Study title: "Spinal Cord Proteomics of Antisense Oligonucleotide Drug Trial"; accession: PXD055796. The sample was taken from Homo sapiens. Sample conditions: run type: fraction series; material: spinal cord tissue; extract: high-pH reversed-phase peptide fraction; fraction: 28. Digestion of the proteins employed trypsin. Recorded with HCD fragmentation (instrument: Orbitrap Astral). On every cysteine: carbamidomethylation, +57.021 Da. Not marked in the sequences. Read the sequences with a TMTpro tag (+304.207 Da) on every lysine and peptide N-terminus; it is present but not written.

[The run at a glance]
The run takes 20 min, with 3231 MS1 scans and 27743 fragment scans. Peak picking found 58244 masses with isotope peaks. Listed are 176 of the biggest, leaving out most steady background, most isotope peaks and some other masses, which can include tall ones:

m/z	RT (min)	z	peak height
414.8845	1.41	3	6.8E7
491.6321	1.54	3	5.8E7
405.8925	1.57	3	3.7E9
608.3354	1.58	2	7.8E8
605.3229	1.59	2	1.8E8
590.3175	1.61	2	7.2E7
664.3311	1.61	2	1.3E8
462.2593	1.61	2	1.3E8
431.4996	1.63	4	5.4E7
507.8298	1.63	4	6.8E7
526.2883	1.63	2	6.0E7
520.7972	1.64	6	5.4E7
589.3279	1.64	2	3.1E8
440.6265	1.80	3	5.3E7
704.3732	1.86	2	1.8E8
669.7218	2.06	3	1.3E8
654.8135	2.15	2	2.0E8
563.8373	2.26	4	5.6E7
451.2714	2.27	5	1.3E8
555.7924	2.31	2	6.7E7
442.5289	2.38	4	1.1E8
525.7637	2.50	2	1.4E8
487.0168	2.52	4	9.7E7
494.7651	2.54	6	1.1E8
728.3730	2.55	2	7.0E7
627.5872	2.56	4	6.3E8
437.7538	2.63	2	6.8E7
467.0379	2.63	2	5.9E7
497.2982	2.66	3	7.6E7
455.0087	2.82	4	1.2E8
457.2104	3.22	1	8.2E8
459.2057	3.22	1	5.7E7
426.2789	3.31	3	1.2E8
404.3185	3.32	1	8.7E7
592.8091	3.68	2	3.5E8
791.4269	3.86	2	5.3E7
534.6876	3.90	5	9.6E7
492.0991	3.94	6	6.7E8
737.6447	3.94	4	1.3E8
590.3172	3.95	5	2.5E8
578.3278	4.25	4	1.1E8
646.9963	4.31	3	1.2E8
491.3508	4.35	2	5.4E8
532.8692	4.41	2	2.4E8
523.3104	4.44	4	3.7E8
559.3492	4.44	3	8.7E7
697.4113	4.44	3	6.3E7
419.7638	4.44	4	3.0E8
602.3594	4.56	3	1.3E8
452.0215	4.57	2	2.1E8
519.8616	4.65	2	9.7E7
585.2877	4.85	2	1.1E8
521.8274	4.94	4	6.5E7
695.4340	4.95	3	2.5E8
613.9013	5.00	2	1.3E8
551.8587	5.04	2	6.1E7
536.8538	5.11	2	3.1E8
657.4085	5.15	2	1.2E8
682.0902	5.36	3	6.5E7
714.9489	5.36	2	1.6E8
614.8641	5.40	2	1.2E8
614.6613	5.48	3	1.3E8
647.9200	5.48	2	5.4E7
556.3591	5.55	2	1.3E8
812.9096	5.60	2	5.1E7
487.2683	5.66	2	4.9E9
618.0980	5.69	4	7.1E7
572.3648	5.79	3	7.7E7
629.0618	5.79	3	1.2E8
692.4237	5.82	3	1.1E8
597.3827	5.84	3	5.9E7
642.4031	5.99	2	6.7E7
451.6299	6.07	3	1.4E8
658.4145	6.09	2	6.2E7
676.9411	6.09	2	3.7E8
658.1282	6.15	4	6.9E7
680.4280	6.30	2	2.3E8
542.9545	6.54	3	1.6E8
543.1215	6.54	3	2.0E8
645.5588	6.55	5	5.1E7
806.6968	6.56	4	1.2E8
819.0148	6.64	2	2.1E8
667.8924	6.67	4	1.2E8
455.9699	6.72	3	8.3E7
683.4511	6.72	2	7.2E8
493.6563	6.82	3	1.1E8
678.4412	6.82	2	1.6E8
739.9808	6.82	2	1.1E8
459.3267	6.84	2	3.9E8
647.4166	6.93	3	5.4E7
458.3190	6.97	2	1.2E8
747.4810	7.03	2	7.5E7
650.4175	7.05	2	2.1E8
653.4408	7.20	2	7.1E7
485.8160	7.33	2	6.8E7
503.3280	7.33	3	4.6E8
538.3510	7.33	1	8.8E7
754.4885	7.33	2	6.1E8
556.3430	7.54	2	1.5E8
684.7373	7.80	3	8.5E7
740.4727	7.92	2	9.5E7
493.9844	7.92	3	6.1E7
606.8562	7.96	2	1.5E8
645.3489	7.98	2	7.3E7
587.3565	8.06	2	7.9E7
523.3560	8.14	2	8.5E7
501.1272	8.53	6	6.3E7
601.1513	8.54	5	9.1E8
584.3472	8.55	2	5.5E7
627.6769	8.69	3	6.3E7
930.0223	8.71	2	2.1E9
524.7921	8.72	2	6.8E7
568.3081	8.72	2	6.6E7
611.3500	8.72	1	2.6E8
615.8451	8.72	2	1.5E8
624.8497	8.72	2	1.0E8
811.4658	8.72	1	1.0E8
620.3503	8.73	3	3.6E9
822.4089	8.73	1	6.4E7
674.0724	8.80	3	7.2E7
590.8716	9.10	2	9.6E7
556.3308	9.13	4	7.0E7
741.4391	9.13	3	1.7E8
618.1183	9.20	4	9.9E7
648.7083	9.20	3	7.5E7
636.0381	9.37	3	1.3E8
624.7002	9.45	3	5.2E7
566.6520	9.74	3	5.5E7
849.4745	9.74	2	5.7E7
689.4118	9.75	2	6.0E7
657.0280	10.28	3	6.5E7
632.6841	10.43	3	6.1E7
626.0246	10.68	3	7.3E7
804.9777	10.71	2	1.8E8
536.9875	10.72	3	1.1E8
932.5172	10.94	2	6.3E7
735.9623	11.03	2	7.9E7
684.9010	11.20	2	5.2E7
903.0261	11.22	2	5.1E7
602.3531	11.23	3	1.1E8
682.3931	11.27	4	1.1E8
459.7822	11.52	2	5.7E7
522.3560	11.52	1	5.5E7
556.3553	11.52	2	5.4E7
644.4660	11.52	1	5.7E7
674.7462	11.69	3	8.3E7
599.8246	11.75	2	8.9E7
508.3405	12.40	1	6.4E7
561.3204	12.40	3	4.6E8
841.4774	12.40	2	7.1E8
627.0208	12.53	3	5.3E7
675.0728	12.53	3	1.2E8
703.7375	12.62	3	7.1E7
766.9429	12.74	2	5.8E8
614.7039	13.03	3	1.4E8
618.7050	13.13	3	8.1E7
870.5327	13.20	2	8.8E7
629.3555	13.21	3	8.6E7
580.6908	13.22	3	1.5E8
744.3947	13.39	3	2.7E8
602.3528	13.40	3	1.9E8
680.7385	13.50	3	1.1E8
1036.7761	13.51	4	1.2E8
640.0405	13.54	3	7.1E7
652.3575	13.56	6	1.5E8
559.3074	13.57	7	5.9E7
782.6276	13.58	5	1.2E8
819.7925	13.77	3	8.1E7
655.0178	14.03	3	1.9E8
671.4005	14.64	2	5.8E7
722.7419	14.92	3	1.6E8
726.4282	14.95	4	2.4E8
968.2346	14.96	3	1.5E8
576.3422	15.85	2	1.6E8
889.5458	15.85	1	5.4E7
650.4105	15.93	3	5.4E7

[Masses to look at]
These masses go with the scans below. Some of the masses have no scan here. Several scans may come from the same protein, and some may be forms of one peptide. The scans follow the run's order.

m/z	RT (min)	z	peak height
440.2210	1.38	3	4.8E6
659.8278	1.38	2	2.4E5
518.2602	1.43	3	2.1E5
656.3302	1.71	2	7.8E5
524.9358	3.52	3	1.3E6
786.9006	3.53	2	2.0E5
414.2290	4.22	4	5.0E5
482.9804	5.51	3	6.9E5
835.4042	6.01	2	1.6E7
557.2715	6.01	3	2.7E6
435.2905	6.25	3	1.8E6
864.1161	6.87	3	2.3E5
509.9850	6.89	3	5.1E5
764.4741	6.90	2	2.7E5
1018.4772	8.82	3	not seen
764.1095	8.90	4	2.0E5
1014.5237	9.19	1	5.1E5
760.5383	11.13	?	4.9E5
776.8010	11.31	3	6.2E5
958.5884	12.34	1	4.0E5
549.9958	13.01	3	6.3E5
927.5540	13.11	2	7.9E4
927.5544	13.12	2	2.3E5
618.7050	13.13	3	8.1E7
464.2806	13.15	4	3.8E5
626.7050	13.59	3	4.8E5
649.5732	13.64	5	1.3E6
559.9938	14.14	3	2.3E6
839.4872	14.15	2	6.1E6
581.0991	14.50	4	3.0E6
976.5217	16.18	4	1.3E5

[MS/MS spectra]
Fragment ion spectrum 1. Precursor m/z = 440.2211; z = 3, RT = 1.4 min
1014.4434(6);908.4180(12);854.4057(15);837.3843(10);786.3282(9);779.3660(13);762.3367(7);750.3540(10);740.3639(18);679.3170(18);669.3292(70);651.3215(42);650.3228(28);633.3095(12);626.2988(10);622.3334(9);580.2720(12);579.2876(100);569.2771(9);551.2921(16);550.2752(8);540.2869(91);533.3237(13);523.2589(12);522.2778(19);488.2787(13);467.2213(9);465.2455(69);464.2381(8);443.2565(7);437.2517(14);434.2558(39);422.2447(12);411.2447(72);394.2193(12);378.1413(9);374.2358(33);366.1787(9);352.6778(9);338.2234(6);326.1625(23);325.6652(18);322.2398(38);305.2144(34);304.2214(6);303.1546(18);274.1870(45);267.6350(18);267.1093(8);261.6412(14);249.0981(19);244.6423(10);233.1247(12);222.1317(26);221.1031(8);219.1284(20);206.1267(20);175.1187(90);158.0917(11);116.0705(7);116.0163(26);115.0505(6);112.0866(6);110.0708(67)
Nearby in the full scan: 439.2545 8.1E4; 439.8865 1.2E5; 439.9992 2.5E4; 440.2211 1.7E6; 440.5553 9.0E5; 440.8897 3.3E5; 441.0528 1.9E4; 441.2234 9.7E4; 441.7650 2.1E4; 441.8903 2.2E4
Peptide call: CNAEEHVR (firm)
Interpreted peaks:
m/z 579.2876: b2
m/z 540.2869: y4
m/z 175.1187: y1
m/z 411.2447: y3
m/z 669.3292: y5
m/z 465.2455: b1
m/z 110.0708: immonium H
m/z 274.1870: y2
m/z 651.3215: y5-H2O
m/z 305.2144: tag ion
m/z 650.3228: b3
m/z 326.1625: y5-H2O++
m/z 206.1267: y3++
m/z 249.0981: int EH-H2O
m/z 522.2778: y4-H2O
m/z 740.3639: y6
m/z 551.2921: a2
m/z 854.4057: y7
m/z 261.6412: y4-H2O++
m/z 437.2517: a1
m/z 779.3660: b4
m/z 908.4180: b5
m/z 394.2193: y3-NH3
m/z 523.2589: y4-NH3
m/z 158.0917: y1-NH3
m/z 837.3843: y7-NH3
m/z 622.3334: a3
m/z 366.1787: int EHV
m/z 267.1093: int EH
m/z 762.3367: b4-NH3
m/z 112.0866: immonium R-NH3

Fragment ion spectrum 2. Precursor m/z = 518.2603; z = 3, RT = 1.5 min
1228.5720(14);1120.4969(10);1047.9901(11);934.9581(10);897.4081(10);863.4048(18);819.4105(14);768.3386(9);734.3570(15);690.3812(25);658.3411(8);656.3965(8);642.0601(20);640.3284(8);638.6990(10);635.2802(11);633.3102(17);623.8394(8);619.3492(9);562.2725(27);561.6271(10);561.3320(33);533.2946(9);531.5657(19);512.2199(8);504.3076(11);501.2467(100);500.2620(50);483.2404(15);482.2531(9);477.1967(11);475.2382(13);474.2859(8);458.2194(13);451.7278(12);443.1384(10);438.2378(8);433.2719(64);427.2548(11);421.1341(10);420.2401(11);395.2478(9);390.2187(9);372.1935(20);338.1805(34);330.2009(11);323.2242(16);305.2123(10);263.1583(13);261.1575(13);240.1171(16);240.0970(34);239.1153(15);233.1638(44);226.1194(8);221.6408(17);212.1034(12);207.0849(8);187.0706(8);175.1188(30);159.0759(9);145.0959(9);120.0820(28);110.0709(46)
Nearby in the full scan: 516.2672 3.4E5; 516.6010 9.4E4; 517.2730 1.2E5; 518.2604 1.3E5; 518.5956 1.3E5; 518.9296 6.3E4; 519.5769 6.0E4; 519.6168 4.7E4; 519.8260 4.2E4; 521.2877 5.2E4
Peptide call: QAGEETASHYR (firm)
Interpreted peaks:
m/z 433.2719: b1
m/z 110.0709: immonium H
m/z 338.1805: y2
m/z 561.3320: b3
m/z 175.1188: y1
m/z 562.2725: y4
m/z 690.3812: b4
m/z 863.4048: y7
m/z 633.3102: y5
m/z 734.3570: y6
m/z 819.4105: b5
m/z 458.2194: y3-NH3
m/z 475.2382: y3
m/z 504.3076: b2
m/z 305.2123: tag ion
m/z 1120.4969: y10

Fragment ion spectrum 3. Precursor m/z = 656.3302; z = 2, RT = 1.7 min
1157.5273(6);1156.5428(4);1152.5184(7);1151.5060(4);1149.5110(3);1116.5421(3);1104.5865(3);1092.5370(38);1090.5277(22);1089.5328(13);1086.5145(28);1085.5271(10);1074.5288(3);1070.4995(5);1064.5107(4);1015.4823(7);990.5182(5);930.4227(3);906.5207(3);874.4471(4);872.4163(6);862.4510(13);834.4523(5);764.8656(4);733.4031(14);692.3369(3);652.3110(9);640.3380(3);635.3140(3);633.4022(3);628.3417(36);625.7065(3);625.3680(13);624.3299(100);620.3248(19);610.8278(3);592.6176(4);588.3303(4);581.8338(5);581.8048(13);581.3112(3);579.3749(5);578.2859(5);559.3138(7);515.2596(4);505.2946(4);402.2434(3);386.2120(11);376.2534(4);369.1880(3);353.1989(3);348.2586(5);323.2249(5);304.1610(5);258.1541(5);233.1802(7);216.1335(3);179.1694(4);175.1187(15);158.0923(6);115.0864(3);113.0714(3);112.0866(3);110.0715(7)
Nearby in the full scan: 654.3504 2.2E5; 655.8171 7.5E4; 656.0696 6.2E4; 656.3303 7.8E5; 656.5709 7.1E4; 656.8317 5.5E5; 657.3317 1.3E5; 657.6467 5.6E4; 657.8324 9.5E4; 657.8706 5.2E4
Peptide call: AEDIEQM[+15.9949]R (firm)
Interpreted peaks:
m/z 624.3299: p-CH4SO++
m/z 628.3417: y5-CH4SO
m/z 620.3248: b3
m/z 175.1187: y1
m/z 733.4031: b4
m/z 862.4510: b5
m/z 158.0923: y1-NH3
m/z 872.4163: y7-CH4SO
m/z 834.4523: a5
m/z 258.1541: y2-CH4SO
m/z 348.2586: a1
m/z 990.5182: b6
m/z 505.2946: b2
m/z 515.2596: y4-CH4SO
m/z 376.2534: b1
m/z 112.0866: immonium R-NH3
m/z 692.3369: y5

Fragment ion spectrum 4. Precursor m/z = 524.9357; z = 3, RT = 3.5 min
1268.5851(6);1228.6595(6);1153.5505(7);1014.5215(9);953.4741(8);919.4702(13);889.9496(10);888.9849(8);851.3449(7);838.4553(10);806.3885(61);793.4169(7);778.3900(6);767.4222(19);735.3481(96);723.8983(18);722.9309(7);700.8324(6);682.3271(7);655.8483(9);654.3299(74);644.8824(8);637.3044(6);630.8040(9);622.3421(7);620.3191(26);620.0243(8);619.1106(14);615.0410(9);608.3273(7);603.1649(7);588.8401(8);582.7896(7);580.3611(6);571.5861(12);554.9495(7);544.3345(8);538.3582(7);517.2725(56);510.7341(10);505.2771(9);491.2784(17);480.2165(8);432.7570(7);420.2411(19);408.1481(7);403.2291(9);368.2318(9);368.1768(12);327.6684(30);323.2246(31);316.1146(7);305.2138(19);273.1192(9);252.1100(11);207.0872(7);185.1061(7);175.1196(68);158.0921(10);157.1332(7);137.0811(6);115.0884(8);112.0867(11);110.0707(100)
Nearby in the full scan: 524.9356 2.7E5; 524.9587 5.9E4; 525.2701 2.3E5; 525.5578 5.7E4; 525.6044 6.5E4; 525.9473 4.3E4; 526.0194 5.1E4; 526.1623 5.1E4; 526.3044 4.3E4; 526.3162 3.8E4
Peptide call: DAEDALHNLDR (firm)
Interpreted peaks:
m/z 110.0707: immonium H
m/z 735.3481: b4
m/z 654.3299: y5
m/z 175.1196: y1
m/z 806.3885: b5
m/z 517.2725: y4
m/z 327.6684: y5++
m/z 620.3191: b3
m/z 420.2411: b1
m/z 767.4222: y6
m/z 305.2138: tag ion
m/z 491.2784: b2
m/z 919.4702: b6
m/z 252.1100: int HN
m/z 112.0867: immonium R-NH3
m/z 838.4553: y7
m/z 158.0921: y1-NH3
m/z 403.2291: y3
m/z 273.1192: y2-NH3
m/z 953.4741: y8
m/z 480.2165: int HNLD
m/z 316.1146: int AED
m/z 1153.5505: y10
m/z 778.3900: a5
m/z 637.3044: y5-NH3

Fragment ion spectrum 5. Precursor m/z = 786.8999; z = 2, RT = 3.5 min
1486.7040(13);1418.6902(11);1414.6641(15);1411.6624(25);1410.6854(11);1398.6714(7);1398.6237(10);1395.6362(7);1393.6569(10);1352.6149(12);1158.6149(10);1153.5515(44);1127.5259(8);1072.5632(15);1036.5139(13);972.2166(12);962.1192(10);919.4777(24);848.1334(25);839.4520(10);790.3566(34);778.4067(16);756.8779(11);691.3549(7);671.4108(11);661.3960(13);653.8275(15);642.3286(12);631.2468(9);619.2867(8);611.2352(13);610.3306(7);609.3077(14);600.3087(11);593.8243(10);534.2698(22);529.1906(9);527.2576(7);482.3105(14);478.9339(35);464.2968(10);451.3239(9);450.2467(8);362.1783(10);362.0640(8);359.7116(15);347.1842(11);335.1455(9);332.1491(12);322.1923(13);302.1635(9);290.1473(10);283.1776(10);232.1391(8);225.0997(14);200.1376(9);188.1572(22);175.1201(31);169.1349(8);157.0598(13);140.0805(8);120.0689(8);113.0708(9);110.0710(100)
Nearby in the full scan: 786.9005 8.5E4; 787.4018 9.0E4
Same neutral mass as scan 4, in a different charge state and at about the same time. The peaks in common include that scan's b6, y1 and y10.
Peptide call: DAEDALHNLDR (tentative)
Interpreted peaks:
m/z 110.0710: immonium H
m/z 1153.5515: y10
m/z 175.1201: y1
m/z 919.4777: b6
m/z 642.3286: b9++
m/z 290.1473: y2
m/z 1398.6714: b10

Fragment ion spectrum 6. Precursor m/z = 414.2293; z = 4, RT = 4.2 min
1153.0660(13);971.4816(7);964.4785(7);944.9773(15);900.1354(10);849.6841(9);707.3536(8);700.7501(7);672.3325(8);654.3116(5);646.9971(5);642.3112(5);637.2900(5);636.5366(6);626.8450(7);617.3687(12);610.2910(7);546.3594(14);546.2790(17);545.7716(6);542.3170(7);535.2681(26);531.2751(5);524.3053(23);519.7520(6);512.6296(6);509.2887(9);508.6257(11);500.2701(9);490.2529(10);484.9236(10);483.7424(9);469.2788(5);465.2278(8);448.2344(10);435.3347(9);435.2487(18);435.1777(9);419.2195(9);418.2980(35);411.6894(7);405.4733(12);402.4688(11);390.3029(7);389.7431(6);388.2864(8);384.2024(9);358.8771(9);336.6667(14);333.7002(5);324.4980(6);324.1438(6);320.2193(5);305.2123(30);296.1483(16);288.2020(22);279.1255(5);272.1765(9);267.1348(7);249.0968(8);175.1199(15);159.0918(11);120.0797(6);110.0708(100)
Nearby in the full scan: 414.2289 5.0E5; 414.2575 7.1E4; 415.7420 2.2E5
Peptide call: LQHWIHSCLR (firm)
Interpreted peaks:
m/z 110.0708: immonium H
m/z 418.2980: b1
m/z 305.2123: tag ion
m/z 535.2681: y4
m/z 288.2020: y2
m/z 435.2487: b4++
m/z 296.1483: int HW-CO
m/z 175.1199: y1
m/z 336.6667: y5++
m/z 546.3594: b2
m/z 159.0918: immonium W
m/z 448.2344: y3
m/z 384.2024: y6-H2O++
m/z 672.3325: y5
m/z 390.3029: a1
m/z 610.2910: y9-NH3++
m/z 971.4816: y7
m/z 545.7716: y8-H2O++
m/z 324.4980: y7+++
m/z 324.1438: int HW
m/z 654.3116: y5-H2O
m/z 333.7002: b3-NH3++

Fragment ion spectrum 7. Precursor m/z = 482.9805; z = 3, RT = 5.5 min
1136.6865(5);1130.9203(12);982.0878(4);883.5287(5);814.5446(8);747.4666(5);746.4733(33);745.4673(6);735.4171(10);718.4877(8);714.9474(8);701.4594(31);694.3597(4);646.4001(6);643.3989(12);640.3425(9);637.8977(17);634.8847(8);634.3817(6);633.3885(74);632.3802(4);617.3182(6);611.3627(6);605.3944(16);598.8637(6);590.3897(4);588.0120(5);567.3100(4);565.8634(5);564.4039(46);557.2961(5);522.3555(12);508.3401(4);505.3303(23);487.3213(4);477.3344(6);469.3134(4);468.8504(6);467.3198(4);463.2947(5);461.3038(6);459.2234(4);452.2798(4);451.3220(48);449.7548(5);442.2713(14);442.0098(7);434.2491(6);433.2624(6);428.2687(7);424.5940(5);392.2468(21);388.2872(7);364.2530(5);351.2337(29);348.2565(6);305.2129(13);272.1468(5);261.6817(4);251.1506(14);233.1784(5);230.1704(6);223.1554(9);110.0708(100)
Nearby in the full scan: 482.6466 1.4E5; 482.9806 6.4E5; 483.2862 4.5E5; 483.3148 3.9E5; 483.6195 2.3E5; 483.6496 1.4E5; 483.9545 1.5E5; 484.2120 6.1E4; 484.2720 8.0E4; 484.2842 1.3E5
Peptide call: SLQLHLK (firm)
Interpreted peaks:
m/z 110.0708: immonium H
m/z 633.3885: b3
m/z 451.3220: y1
m/z 564.4039: y2
m/z 746.4733: b4
m/z 701.4594: y3
m/z 351.2337: y3++
m/z 505.3303: b2
m/z 392.2468: b1
m/z 605.3944: a3
m/z 442.2713: b5++
m/z 251.1506: int LH
m/z 305.2129: tag ion
m/z 223.1554: int LH-CO
m/z 814.5446: y4
m/z 477.3344: a2
m/z 433.2624: b5-H2O++
m/z 883.5287: b5
m/z 364.2530: a1
m/z 463.2947: y5-NH3++
m/z 487.3213: b2-H2O

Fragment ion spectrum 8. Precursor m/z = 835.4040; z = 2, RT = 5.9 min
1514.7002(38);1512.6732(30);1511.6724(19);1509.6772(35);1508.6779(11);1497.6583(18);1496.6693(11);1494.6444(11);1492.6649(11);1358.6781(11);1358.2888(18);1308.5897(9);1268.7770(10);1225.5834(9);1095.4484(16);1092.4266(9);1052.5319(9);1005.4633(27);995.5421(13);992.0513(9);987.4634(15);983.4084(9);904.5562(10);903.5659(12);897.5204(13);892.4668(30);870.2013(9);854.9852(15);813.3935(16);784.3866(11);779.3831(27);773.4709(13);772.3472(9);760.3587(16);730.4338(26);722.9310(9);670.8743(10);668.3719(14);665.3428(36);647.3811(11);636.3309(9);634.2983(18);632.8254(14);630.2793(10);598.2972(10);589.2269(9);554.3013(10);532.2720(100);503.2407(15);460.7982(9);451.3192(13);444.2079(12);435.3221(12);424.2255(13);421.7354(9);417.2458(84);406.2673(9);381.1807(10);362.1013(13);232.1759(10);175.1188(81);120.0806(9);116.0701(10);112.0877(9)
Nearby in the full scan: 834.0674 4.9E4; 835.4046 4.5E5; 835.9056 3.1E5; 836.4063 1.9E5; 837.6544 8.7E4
Peptide call: GSTDNLMDDIER (firm)
Interpreted peaks:
m/z 532.2720: y4
m/z 417.2458: y3
m/z 175.1188: y1
m/z 665.3428: b4
m/z 892.4668: b6
m/z 779.3831: b5
m/z 1005.4633: y8
m/z 503.2407: y8++
m/z 987.4634: y8-H2O
m/z 362.1013: int MDD
m/z 444.2079: int TDNL
m/z 630.2793: y5-NH3
m/z 1308.5897: y11
m/z 112.0877: immonium R-NH3

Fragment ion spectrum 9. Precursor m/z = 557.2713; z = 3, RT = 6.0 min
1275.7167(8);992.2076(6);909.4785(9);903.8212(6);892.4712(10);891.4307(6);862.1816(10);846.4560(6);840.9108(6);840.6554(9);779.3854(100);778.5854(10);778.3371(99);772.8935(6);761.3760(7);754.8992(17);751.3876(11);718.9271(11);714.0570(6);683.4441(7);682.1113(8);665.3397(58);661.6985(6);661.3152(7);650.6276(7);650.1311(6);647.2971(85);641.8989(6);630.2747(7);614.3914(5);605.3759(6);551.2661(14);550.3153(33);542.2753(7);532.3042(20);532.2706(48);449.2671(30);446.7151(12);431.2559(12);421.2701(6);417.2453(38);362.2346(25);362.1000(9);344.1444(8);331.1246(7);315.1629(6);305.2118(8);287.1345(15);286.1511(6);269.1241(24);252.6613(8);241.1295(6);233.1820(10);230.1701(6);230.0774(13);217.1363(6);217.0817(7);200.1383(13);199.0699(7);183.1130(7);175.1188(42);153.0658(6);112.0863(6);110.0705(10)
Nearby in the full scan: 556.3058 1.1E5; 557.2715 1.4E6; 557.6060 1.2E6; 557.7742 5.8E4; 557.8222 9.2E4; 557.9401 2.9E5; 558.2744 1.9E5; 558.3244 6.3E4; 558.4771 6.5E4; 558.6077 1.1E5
Same neutral mass as scan 8, at another charge and at about the same time. The peaks in common include scan 8's b4, b5, b6, y1, y3 and y4.
Peptide call: GSTDNLMDDIER (firm)
Interpreted peaks:
m/z 779.3854: b5
m/z 778.3371: y6
m/z 647.2971: y5
m/z 665.3397: b4
m/z 532.2706: y4
m/z 175.1188: y1
m/z 417.2453: y3
m/z 550.3153: b3
m/z 449.2671: b2
m/z 362.2346: b1
m/z 532.3042: b3-H2O
m/z 287.1345: y2-NH3
m/z 551.2661: p-H2O+++
m/z 230.0774: int DN
m/z 431.2559: b2-H2O
m/z 751.3876: a5
m/z 892.4712: b6
m/z 362.1000: int MDD
m/z 305.2118: tag ion
m/z 344.1444: int DDI
m/z 199.0699: int TD-H2O
m/z 761.3760: b5-H2O
m/z 217.0817: int TD
m/z 630.2747: y5-NH3
m/z 331.1246: int TDN
m/z 421.2701: a2
m/z 891.4307: y7
m/z 286.1511: y2-H2O
m/z 112.0863: immonium R-NH3

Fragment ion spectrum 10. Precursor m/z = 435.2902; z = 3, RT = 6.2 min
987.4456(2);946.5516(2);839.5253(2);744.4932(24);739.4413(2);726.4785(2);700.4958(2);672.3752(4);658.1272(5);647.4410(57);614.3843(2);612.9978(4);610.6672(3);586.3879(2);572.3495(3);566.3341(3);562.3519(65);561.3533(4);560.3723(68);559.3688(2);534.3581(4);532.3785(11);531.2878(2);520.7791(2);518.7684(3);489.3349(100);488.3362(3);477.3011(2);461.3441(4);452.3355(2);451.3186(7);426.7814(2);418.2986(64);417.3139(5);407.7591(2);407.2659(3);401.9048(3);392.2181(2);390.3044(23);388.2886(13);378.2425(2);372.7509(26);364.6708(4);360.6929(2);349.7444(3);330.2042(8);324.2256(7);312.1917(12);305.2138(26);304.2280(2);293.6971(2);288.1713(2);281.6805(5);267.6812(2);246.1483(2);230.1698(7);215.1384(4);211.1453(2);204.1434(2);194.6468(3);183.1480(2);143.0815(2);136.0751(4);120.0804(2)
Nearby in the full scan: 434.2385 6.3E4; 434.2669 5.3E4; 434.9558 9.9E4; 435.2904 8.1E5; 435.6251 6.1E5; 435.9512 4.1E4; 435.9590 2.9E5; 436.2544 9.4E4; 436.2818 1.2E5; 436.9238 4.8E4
Peptide call: AAIPVPK (tentative)
Interpreted peaks:
m/z 560.3723: b3
m/z 647.4410: y3
m/z 305.2138: tag ion
m/z 372.7509: y4++
m/z 744.4932: y4
m/z 532.3785: a3
m/z 324.2256: y3++
m/z 451.3186: y1
m/z 407.2659: int IPVP
m/z 726.4785: y4-H2O

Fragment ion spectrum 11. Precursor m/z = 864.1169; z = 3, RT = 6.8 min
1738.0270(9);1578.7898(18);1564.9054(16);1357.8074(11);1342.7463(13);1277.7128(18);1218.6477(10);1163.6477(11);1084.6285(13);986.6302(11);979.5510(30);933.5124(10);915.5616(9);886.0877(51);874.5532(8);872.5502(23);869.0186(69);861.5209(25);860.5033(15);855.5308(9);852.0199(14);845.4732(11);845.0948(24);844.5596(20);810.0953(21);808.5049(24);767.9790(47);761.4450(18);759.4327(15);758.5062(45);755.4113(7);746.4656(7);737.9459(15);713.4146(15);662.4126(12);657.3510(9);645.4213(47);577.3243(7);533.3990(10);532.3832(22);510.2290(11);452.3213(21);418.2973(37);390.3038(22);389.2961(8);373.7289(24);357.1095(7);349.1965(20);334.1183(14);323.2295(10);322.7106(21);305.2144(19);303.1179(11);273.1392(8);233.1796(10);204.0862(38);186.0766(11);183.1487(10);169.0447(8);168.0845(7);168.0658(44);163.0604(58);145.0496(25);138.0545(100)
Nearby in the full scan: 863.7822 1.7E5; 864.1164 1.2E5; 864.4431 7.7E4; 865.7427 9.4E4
Peptide call: LLNINPN[+1054.3700]K via the M+2 peak (good)
Interpreted peaks:
m/z 138.0545: HexNAc fragment
m/z 869.0186: Y1++
m/z 645.4213: b3
m/z 758.5062: b4
m/z 168.0658: HexNAc-2H2O
m/z 204.0862: HexNAc
m/z 418.2973: b1
m/z 872.5502: b5
m/z 390.3038: a1
m/z 844.5596: a5
m/z 305.2144: tag ion
m/z 759.4327: y4-NH3
m/z 662.4126: y3
m/z 186.0766: HexNAc-H2O
m/z 855.5308: b5-NH3
m/z 755.4113: Y4+++

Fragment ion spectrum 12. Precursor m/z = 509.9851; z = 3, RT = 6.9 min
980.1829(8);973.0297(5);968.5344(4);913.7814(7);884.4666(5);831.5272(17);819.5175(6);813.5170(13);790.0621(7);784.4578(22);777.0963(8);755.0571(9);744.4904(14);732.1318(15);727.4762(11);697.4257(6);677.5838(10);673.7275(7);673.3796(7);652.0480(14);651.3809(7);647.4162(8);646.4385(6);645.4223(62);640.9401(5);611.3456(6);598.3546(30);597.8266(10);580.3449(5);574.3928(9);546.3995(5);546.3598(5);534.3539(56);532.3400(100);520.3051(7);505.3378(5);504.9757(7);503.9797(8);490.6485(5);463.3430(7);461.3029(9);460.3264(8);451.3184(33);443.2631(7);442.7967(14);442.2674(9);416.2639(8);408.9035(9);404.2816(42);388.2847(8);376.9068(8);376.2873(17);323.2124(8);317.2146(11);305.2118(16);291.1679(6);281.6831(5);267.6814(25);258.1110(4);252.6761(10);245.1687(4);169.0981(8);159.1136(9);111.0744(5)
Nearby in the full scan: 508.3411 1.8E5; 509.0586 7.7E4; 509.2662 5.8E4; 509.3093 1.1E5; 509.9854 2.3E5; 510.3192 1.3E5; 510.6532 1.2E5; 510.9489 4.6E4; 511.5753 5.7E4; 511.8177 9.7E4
Peptide call: VQLVSVM[+15.9949]K (firm)
Interpreted peaks:
m/z 532.3400: b2
m/z 645.4223: b3
m/z 534.3539: y2-CH4SO
m/z 404.2816: b1
m/z 451.3184: y1
m/z 598.3546: y2
m/z 784.4578: y4
m/z 376.2873: a1
m/z 831.5272: b5
m/z 305.2118: tag ion
m/z 744.4904: b4
m/z 813.5170: b5-H2O
m/z 727.4762: b4-NH3
m/z 442.2674: y5++
m/z 503.9797: p-H2O+++
m/z 291.1679: y2-NH3++
m/z 697.4257: y3
m/z 580.3449: y2-H2O

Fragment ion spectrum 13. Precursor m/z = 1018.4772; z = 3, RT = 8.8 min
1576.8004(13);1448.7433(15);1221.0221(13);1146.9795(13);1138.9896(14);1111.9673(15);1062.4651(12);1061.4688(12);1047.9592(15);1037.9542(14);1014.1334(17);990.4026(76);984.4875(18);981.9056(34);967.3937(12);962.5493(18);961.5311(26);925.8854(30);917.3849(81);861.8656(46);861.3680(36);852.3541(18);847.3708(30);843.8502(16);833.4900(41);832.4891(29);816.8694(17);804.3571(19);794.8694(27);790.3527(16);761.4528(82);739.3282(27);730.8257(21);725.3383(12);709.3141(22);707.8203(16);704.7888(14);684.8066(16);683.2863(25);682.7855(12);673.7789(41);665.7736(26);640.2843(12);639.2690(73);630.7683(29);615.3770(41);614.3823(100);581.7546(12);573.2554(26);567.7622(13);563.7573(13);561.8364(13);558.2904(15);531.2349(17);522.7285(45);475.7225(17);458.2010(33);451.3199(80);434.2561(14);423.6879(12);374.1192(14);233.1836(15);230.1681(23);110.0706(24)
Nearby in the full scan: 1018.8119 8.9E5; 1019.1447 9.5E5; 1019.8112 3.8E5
Peptide call: ECDHSQTDSLEDEEIEAFYK (firm)
Interpreted peaks:
m/z 614.3823: y2
m/z 761.4528: y3
m/z 917.3849: b13-NH3++
m/z 451.3199: y1
m/z 990.4026: b14++
m/z 639.2690: b8++
m/z 861.8656: b12++ iso1
m/z 522.7285: b6-NH3++
m/z 673.7789: b9-H2O++
m/z 861.3680: b12++
m/z 981.9056: b14-NH3++
m/z 458.2010: b5-H2O++
m/z 925.8854: b13++
m/z 832.4891: y4
m/z 630.7683: b8-NH3++
m/z 739.3282: b10++
m/z 961.5311: y5
m/z 573.2554: b7-NH3++
m/z 110.0706: immonium H
m/z 709.3141: b3
m/z 730.8257: b10-NH3++
m/z 852.3541: b12-H2O++
m/z 531.2349: b6++
m/z 1037.9542: b15-H2O++
m/z 374.1192: int EDE
m/z 434.2561: b1
m/z 1146.9795: b17++
m/z 423.6879: b4++
m/z 1062.4651: b6 iso1
m/z 1061.4688: b6
m/z 581.7546: b7++
m/z 682.7855: b9++

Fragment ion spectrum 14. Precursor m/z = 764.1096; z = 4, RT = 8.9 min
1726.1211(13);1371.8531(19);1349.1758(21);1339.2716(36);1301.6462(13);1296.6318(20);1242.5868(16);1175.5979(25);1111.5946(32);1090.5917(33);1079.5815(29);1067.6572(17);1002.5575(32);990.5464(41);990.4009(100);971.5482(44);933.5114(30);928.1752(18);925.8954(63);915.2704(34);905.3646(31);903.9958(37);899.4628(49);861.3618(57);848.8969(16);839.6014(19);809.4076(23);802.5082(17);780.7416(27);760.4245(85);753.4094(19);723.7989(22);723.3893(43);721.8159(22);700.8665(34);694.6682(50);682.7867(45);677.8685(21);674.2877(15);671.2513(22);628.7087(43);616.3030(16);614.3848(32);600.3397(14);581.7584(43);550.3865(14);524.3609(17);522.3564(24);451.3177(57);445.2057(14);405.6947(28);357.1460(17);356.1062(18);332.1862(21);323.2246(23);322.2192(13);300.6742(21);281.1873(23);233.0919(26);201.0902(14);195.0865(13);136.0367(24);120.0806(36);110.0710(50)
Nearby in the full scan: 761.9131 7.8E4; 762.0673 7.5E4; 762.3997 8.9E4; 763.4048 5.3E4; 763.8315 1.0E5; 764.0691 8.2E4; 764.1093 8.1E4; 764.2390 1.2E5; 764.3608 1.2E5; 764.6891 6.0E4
The same neutral mass as scan 13, at another charge and at about the same time. The peaks in common include scan 13's b7++, b9++, b12++, b14++, y1 and y2.
Peptide call: ECDHSQTDSLEDEEIEAFYK (good)
Interpreted peaks:
m/z 990.4009: b14++
m/z 451.3177: y1
m/z 861.3618: b12++
m/z 110.0710: immonium H
m/z 682.7867: b9++
m/z 581.7584: b7++
m/z 120.0806: immonium F
m/z 614.3848: y2

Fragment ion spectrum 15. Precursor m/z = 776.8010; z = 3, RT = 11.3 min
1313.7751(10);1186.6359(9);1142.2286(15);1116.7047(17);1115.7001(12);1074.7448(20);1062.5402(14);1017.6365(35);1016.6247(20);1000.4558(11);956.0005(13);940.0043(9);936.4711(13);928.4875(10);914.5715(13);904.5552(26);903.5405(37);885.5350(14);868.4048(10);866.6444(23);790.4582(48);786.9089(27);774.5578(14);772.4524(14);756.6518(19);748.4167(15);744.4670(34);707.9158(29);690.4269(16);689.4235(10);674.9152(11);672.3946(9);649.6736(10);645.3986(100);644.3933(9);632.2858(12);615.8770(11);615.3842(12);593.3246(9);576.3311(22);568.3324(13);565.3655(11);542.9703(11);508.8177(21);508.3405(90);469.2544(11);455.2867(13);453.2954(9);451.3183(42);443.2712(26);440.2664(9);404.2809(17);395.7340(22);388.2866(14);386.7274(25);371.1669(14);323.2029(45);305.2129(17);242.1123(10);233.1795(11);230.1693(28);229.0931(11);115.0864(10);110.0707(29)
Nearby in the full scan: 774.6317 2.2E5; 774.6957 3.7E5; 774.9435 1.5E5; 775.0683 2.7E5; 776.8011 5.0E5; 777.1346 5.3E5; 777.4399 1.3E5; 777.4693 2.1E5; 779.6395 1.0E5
Peptide call: VGDITILVNNAAVVHGK (firm)
Interpreted peaks:
m/z 645.3986: y3
m/z 508.3405: y2
m/z 790.4582: b5
m/z 323.2029: y3++
m/z 451.3183: y1
m/z 903.5405: b6
m/z 744.4670: y4
m/z 110.0707: immonium H
m/z 576.3311: b3
m/z 1016.6247: b7
m/z 404.2809: b1
m/z 305.2129: tag ion
m/z 1116.7047: b8 iso1
m/z 885.5350: b6-H2O
m/z 371.1669: int NNAA
m/z 772.4524: b5-H2O
m/z 914.5715: y6
m/z 1115.7001: b8
m/z 229.0931: int NN
m/z 689.4235: b4

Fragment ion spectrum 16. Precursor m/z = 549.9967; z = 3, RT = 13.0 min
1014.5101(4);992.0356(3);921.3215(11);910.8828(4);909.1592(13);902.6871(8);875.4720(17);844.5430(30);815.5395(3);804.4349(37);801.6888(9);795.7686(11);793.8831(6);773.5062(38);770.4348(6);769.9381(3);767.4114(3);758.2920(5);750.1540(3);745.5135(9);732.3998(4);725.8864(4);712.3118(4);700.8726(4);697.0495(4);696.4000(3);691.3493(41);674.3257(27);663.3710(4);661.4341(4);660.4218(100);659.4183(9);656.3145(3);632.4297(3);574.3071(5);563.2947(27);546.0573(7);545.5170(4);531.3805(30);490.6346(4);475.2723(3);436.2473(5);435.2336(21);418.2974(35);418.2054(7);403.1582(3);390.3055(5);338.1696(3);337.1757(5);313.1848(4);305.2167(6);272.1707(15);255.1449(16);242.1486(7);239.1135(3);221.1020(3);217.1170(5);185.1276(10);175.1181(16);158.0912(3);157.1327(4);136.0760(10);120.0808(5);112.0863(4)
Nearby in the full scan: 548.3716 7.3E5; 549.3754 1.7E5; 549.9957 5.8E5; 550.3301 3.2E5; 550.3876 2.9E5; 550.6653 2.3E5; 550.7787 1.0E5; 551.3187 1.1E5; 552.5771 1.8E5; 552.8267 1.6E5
Peptide call: LLELALQQYPR (firm)
Interpreted peaks:
m/z 660.4218: b3
m/z 691.3493: y5
m/z 773.5062: b4
m/z 804.4349: y6
m/z 418.2974: b1
m/z 844.5430: b5
m/z 531.3805: b2
m/z 563.2947: y4
m/z 674.3257: y5-NH3
m/z 435.2336: y3
m/z 875.4720: y7
m/z 255.1449: y2-NH3
m/z 175.1181: y1
m/z 272.1707: y2
m/z 185.1276: int LA
m/z 136.0760: immonium Y
m/z 745.5135: a4
m/z 418.2054: y3-NH3
m/z 242.1486: int LQ
m/z 390.3055: a1
m/z 112.0863: immonium R-NH3
m/z 313.1848: int ALQ
m/z 157.1327: int LA-CO
m/z 632.4297: a3
m/z 158.0912: y1-NH3

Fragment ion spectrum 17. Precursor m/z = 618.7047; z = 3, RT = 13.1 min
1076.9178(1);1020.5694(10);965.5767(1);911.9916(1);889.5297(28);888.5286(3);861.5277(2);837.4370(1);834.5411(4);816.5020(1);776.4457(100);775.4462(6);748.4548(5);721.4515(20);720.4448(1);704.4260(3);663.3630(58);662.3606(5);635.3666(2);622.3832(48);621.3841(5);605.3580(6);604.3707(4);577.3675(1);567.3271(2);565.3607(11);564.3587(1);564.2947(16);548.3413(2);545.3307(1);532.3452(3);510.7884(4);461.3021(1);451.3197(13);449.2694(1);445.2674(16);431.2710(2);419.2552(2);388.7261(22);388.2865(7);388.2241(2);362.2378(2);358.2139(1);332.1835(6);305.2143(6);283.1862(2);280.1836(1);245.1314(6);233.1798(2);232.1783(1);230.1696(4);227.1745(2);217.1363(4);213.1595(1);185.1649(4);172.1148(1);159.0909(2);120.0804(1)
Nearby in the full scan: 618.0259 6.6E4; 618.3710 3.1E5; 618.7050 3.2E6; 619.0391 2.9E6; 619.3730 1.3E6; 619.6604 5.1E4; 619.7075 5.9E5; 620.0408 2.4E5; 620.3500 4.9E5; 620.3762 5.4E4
Peptide call: GSDVIIMLVGNK (firm)
Interpreted peaks:
m/z 776.4457: b5
m/z 663.3630: b4
m/z 622.3832: y3
m/z 889.5297: b6
m/z 721.4515: y4
m/z 564.2947: b3
m/z 451.3197: y1
m/z 565.3607: y2
m/z 1020.5694: b7
m/z 245.1314: int IM
m/z 305.2143: tag ion
m/z 605.3580: y3-NH3
m/z 748.4548: a5
m/z 217.1363: int IM-CO
m/z 834.5411: y5
m/z 185.1649: int VI-CO
m/z 604.3707: y3-H2O
m/z 704.4260: y4-NH3
m/z 548.3413: y2-NH3
m/z 635.3666: a4
m/z 227.1745: int II
m/z 362.2378: b1
m/z 283.1862: y2++
m/z 358.2139: int IIM
m/z 965.5767: y6
m/z 449.2694: b2
m/z 213.1595: int VI

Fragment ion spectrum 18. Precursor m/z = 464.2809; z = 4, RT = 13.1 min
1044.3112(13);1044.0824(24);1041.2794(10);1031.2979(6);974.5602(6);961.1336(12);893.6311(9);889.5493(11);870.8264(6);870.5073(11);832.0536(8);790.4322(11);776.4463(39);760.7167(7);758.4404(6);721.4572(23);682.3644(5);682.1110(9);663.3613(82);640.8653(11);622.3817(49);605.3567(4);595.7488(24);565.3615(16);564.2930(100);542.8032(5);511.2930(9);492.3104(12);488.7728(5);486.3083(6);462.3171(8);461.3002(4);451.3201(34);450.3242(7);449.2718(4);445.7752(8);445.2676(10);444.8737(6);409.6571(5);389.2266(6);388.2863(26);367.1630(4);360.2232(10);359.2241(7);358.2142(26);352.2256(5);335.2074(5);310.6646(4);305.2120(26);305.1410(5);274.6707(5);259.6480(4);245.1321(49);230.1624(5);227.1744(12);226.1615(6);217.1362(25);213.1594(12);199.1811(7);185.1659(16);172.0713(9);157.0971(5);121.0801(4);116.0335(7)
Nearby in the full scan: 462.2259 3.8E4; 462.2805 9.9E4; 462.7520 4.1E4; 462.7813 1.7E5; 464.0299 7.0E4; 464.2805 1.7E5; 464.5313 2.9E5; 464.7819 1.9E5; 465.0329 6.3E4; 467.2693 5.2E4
The same neutral mass as scan 17, at another charge and at about the same time. The peaks in common include scan 17's b2, b3, b4, b5, y1, y2, y3 and y4.
Peptide call: GSDVIIMLVGNK (firm)
Interpreted peaks:
m/z 564.2930: b3
m/z 663.3613: b4
m/z 622.3817: y3
m/z 245.1321: int IM
m/z 776.4463: b5
m/z 451.3201: y1
m/z 358.2142: int IIM
m/z 305.2120: tag ion
m/z 217.1362: int IM-CO
m/z 721.4572: y4
m/z 565.3615: y2
m/z 185.1659: int VI-CO
m/z 213.1594: int VI
m/z 227.1744: int II
m/z 172.0713: int GN
m/z 199.1811: int II-CO
m/z 758.4404: b5-H2O
m/z 226.1615: y1++
m/z 157.0971: int VG
m/z 274.6707: y2-NH3++
m/z 449.2718: b2
m/z 605.3567: y3-NH3

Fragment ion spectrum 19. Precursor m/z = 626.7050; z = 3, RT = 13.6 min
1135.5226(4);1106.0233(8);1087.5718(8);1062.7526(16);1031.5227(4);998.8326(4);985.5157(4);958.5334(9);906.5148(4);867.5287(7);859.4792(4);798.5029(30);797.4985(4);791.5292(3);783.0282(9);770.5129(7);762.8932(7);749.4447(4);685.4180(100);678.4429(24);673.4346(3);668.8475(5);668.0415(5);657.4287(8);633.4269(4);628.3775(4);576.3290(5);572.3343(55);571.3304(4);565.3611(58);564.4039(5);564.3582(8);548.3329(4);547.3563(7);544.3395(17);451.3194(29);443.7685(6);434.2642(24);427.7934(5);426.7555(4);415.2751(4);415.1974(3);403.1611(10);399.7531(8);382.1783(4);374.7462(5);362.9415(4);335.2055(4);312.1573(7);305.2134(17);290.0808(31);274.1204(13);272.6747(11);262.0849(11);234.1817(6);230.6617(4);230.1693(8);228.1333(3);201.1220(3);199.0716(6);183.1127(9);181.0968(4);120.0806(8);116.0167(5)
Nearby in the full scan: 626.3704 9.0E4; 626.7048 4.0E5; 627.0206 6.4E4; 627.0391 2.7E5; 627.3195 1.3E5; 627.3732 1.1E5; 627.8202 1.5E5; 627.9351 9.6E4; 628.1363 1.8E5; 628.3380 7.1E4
Peptide call: D[-18.0106]GIILCELINK (good)
Interpreted peaks:
m/z 685.4180: b4
m/z 565.3611: y2
m/z 572.3343: b3
m/z 290.0808: int CE
m/z 798.5029: b5
m/z 451.3194: y1
m/z 678.4429: y3
m/z 544.3395: a3
m/z 305.2134: tag ion
m/z 274.1204: int LC
m/z 262.0849: int CE-CO
m/z 403.1611: int LCE
m/z 958.5334: b6
m/z 1087.5718: b7
m/z 548.3329: y2-NH3
m/z 228.1333: int IN
m/z 791.5292: y4

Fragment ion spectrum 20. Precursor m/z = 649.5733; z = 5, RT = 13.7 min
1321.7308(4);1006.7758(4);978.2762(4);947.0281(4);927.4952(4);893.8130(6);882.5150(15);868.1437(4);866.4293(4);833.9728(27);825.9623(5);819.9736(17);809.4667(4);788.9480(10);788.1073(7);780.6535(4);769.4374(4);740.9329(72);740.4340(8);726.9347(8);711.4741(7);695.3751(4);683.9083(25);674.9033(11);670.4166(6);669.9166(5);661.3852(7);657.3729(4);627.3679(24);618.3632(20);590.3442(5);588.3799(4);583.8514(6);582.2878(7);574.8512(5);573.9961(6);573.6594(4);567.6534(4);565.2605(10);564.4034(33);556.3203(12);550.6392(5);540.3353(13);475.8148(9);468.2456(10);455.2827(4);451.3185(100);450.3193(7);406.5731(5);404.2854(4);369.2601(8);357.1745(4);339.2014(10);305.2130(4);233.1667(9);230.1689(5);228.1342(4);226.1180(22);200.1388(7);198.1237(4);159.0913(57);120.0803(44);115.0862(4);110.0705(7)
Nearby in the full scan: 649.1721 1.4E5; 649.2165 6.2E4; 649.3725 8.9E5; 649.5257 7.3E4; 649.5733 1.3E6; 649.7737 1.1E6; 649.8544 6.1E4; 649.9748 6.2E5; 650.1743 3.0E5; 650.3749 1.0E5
Peptide call: KVNESSLNWPQLENIGNFIK via the M+1 peak (firm)
Interpreted peaks:
m/z 451.3185: y1
m/z 740.9329: b8++
m/z 159.0913: immonium W
m/z 120.0803: immonium F
m/z 564.4034: y2
m/z 833.9728: b9++
m/z 683.9083: b7++
m/z 627.3679: b6++
m/z 226.1180: int PQ
m/z 618.3632: b6-H2O++
m/z 540.3353: b4++
m/z 674.9033: b7-H2O++
m/z 339.2014: int PQL
m/z 468.2456: int PQLE
m/z 788.9480: y11++
m/z 475.8148: b3++
m/z 369.2601: b1++
m/z 740.4340: y10++
m/z 711.4741: y3
m/z 582.2878: int PQLEN
m/z 200.1388: int LN-CO
m/z 583.8514: b5++
m/z 574.8512: b5-H2O++
m/z 228.1342: int LN
m/z 198.1237: int PQ-CO
m/z 357.1745: int LEN
m/z 305.2130: tag ion

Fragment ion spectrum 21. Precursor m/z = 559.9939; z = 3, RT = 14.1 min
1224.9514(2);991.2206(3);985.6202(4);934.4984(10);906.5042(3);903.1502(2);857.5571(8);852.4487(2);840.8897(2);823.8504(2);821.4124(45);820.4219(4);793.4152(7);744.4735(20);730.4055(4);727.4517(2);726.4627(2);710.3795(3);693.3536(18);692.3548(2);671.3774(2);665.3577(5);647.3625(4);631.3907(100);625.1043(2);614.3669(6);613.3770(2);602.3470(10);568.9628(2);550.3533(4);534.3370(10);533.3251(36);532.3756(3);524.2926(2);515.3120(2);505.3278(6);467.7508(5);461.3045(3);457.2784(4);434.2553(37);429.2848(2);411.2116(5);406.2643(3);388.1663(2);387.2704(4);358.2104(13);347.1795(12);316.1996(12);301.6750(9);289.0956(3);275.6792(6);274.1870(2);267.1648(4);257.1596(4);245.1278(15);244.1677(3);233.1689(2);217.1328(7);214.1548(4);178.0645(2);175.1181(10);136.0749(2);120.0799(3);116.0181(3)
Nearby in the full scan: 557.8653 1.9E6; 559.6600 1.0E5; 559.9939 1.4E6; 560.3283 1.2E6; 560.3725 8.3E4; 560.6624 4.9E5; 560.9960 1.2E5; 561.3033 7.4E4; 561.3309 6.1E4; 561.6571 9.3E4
Peptide call: EVCQLLPFLVR (firm)
Interpreted peaks:
m/z 631.3907: y5
m/z 821.4124: b4
m/z 434.2553: b1
m/z 533.3251: b2
m/z 744.4735: y6
m/z 693.3536: b3
m/z 245.1278: int PF
m/z 358.2104: int LPF
m/z 316.1996: y5++
m/z 934.4984: b5
m/z 175.1181: y1
m/z 534.3370: y4
m/z 857.5571: y7
m/z 793.4152: a4
m/z 217.1328: int PF-CO
m/z 505.3278: a2
m/z 614.3669: y5-NH3
m/z 665.3577: a3
m/z 257.1596: y2-NH3
m/z 985.6202: y8
m/z 387.2704: y3
m/z 457.2784: int PFLV
m/z 289.0956: int CQ
m/z 906.5042: a5
m/z 406.2643: a1
m/z 120.0799: immonium F
m/z 727.4517: y6-NH3
m/z 274.1870: y2
m/z 515.3120: b2-H2O
m/z 429.2848: y7++
m/z 388.1663: int VCQ

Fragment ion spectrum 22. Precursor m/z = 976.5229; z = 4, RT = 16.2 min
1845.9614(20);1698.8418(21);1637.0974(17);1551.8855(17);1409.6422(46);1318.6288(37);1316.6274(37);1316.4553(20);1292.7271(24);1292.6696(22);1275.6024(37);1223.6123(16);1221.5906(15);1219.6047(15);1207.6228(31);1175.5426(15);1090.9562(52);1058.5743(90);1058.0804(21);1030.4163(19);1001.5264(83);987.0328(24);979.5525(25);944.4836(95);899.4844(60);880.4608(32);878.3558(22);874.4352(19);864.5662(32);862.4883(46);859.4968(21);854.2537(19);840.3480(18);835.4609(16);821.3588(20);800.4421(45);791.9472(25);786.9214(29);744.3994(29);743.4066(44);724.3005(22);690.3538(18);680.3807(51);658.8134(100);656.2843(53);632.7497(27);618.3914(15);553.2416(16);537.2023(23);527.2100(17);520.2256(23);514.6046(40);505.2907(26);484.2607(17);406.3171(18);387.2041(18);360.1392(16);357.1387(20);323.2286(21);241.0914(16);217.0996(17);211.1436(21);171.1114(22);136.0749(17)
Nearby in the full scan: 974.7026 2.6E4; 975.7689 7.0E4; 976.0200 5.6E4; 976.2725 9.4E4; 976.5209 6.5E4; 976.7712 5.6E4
Peptide call: AEDASKFELCQLLPLFLPPTTVPPECYR via the M+3 peak (good)
Interpreted peaks:
m/z 658.8134: y11++
m/z 944.4836: b11++
m/z 800.4421: b9++
m/z 1316.6274: y11
m/z 880.4608: b10++
m/z 1207.6228: y20++
m/z 505.2907: b2
m/z 1292.7271: b17++
m/z 724.3005: y5
m/z 821.3588: y6
m/z 136.0749: immonium Y
m/z 241.0914: y3-NH3++
m/z 553.2416: y9-NH3++

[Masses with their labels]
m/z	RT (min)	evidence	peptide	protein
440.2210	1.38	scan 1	CNAEEHVR	LAMP1
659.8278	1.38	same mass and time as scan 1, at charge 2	CNAEEHVR	LAMP1
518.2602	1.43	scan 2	QAGEETASHYR	NCDN
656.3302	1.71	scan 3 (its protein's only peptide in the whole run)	AEDIEQM[+15.9949]R	TBC1D9B (rests on one peptide)
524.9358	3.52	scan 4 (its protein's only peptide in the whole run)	DAEDALHNLDR	SRSF10 (rests on one peptide)
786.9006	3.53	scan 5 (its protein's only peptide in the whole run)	DAEDALHNLDR (uncertain)	SRSF10, if the peptide is right (rests on one peptide)
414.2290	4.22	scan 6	LQHWIHSCLR	PLCD1
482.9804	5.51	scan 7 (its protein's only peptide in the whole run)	SLQLHLK	VEZT (rests on one peptide)
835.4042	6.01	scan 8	GSTDNLMDDIER	CCT8
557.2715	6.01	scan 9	GSTDNLMDDIER	CCT8
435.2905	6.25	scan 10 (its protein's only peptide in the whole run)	AAIPVPK (uncertain)	GDF3, if the peptide is right (rests on one peptide)
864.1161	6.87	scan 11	LLNINPN[+1054.3700]K via the M+2 peak	LAMP1
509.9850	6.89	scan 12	VQLVSVM[+15.9949]K	NCDN
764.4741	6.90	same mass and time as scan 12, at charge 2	VQLVSVM[+15.9949]K	NCDN
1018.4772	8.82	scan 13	ECDHSQTDSLEDEEIEAFYK	PLCD1
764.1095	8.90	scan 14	ECDHSQTDSLEDEEIEAFYK	PLCD1
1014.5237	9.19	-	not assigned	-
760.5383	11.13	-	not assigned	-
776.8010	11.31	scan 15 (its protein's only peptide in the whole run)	VGDITILVNNAAVVHGK	DHRS3 (rests on one peptide)
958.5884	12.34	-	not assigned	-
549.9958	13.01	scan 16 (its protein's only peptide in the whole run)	LLELALQQYPR	DNAJC1 (rests on one peptide)
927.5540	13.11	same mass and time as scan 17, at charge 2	GSDVIIMLVGNK	RAB6A (or a close relative)
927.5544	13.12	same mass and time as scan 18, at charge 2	GSDVIIMLVGNK	RAB6A (or a close relative)
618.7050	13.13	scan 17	GSDVIIMLVGNK	RAB6A (or a close relative)
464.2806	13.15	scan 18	GSDVIIMLVGNK	RAB6A (or a close relative)
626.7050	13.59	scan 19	D[-18.0106]GIILCELINK	CNN3
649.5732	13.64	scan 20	KVNESSLNWPQLENIGNFIK via the M+1 peak	CNN3
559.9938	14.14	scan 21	EVCQLLPFLVR	NCDN
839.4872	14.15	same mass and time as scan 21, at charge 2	EVCQLLPFLVR	NCDN
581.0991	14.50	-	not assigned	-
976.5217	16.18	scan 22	AEDASKFELCQLLPLFLPPTTVPPECYR via the M+3 peak	NCDN

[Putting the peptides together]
- Scans 1 and 11: 2 peptides of Lysosome-associated membrane glycoprotein 1 (LAMP1, P11279). These scans cover residues 255-262 and 338-345 of its 417 residues.
- Scans 2, 12, 21 and 22: 4 peptides of Neurochondrin (NCDN, Q9UBB6). These scans cover residues 232-259, 362-369, 413-423 and 708-718 of its 729 residues.
- Scans 6, 13 and 14: 2 peptides of 1-phosphatidylinositol 4,5-bisphosphate phosphodiesterase delta-1 (PLCD1, P51178). These scans cover residues 141-150 and 187-206 of its 756 residues.
- Scans 19 and 20: 2 peptides of Calponin-3 (CNN3, Q15417). These scans cover residues 54-64 and 72-91 of its 329 residues.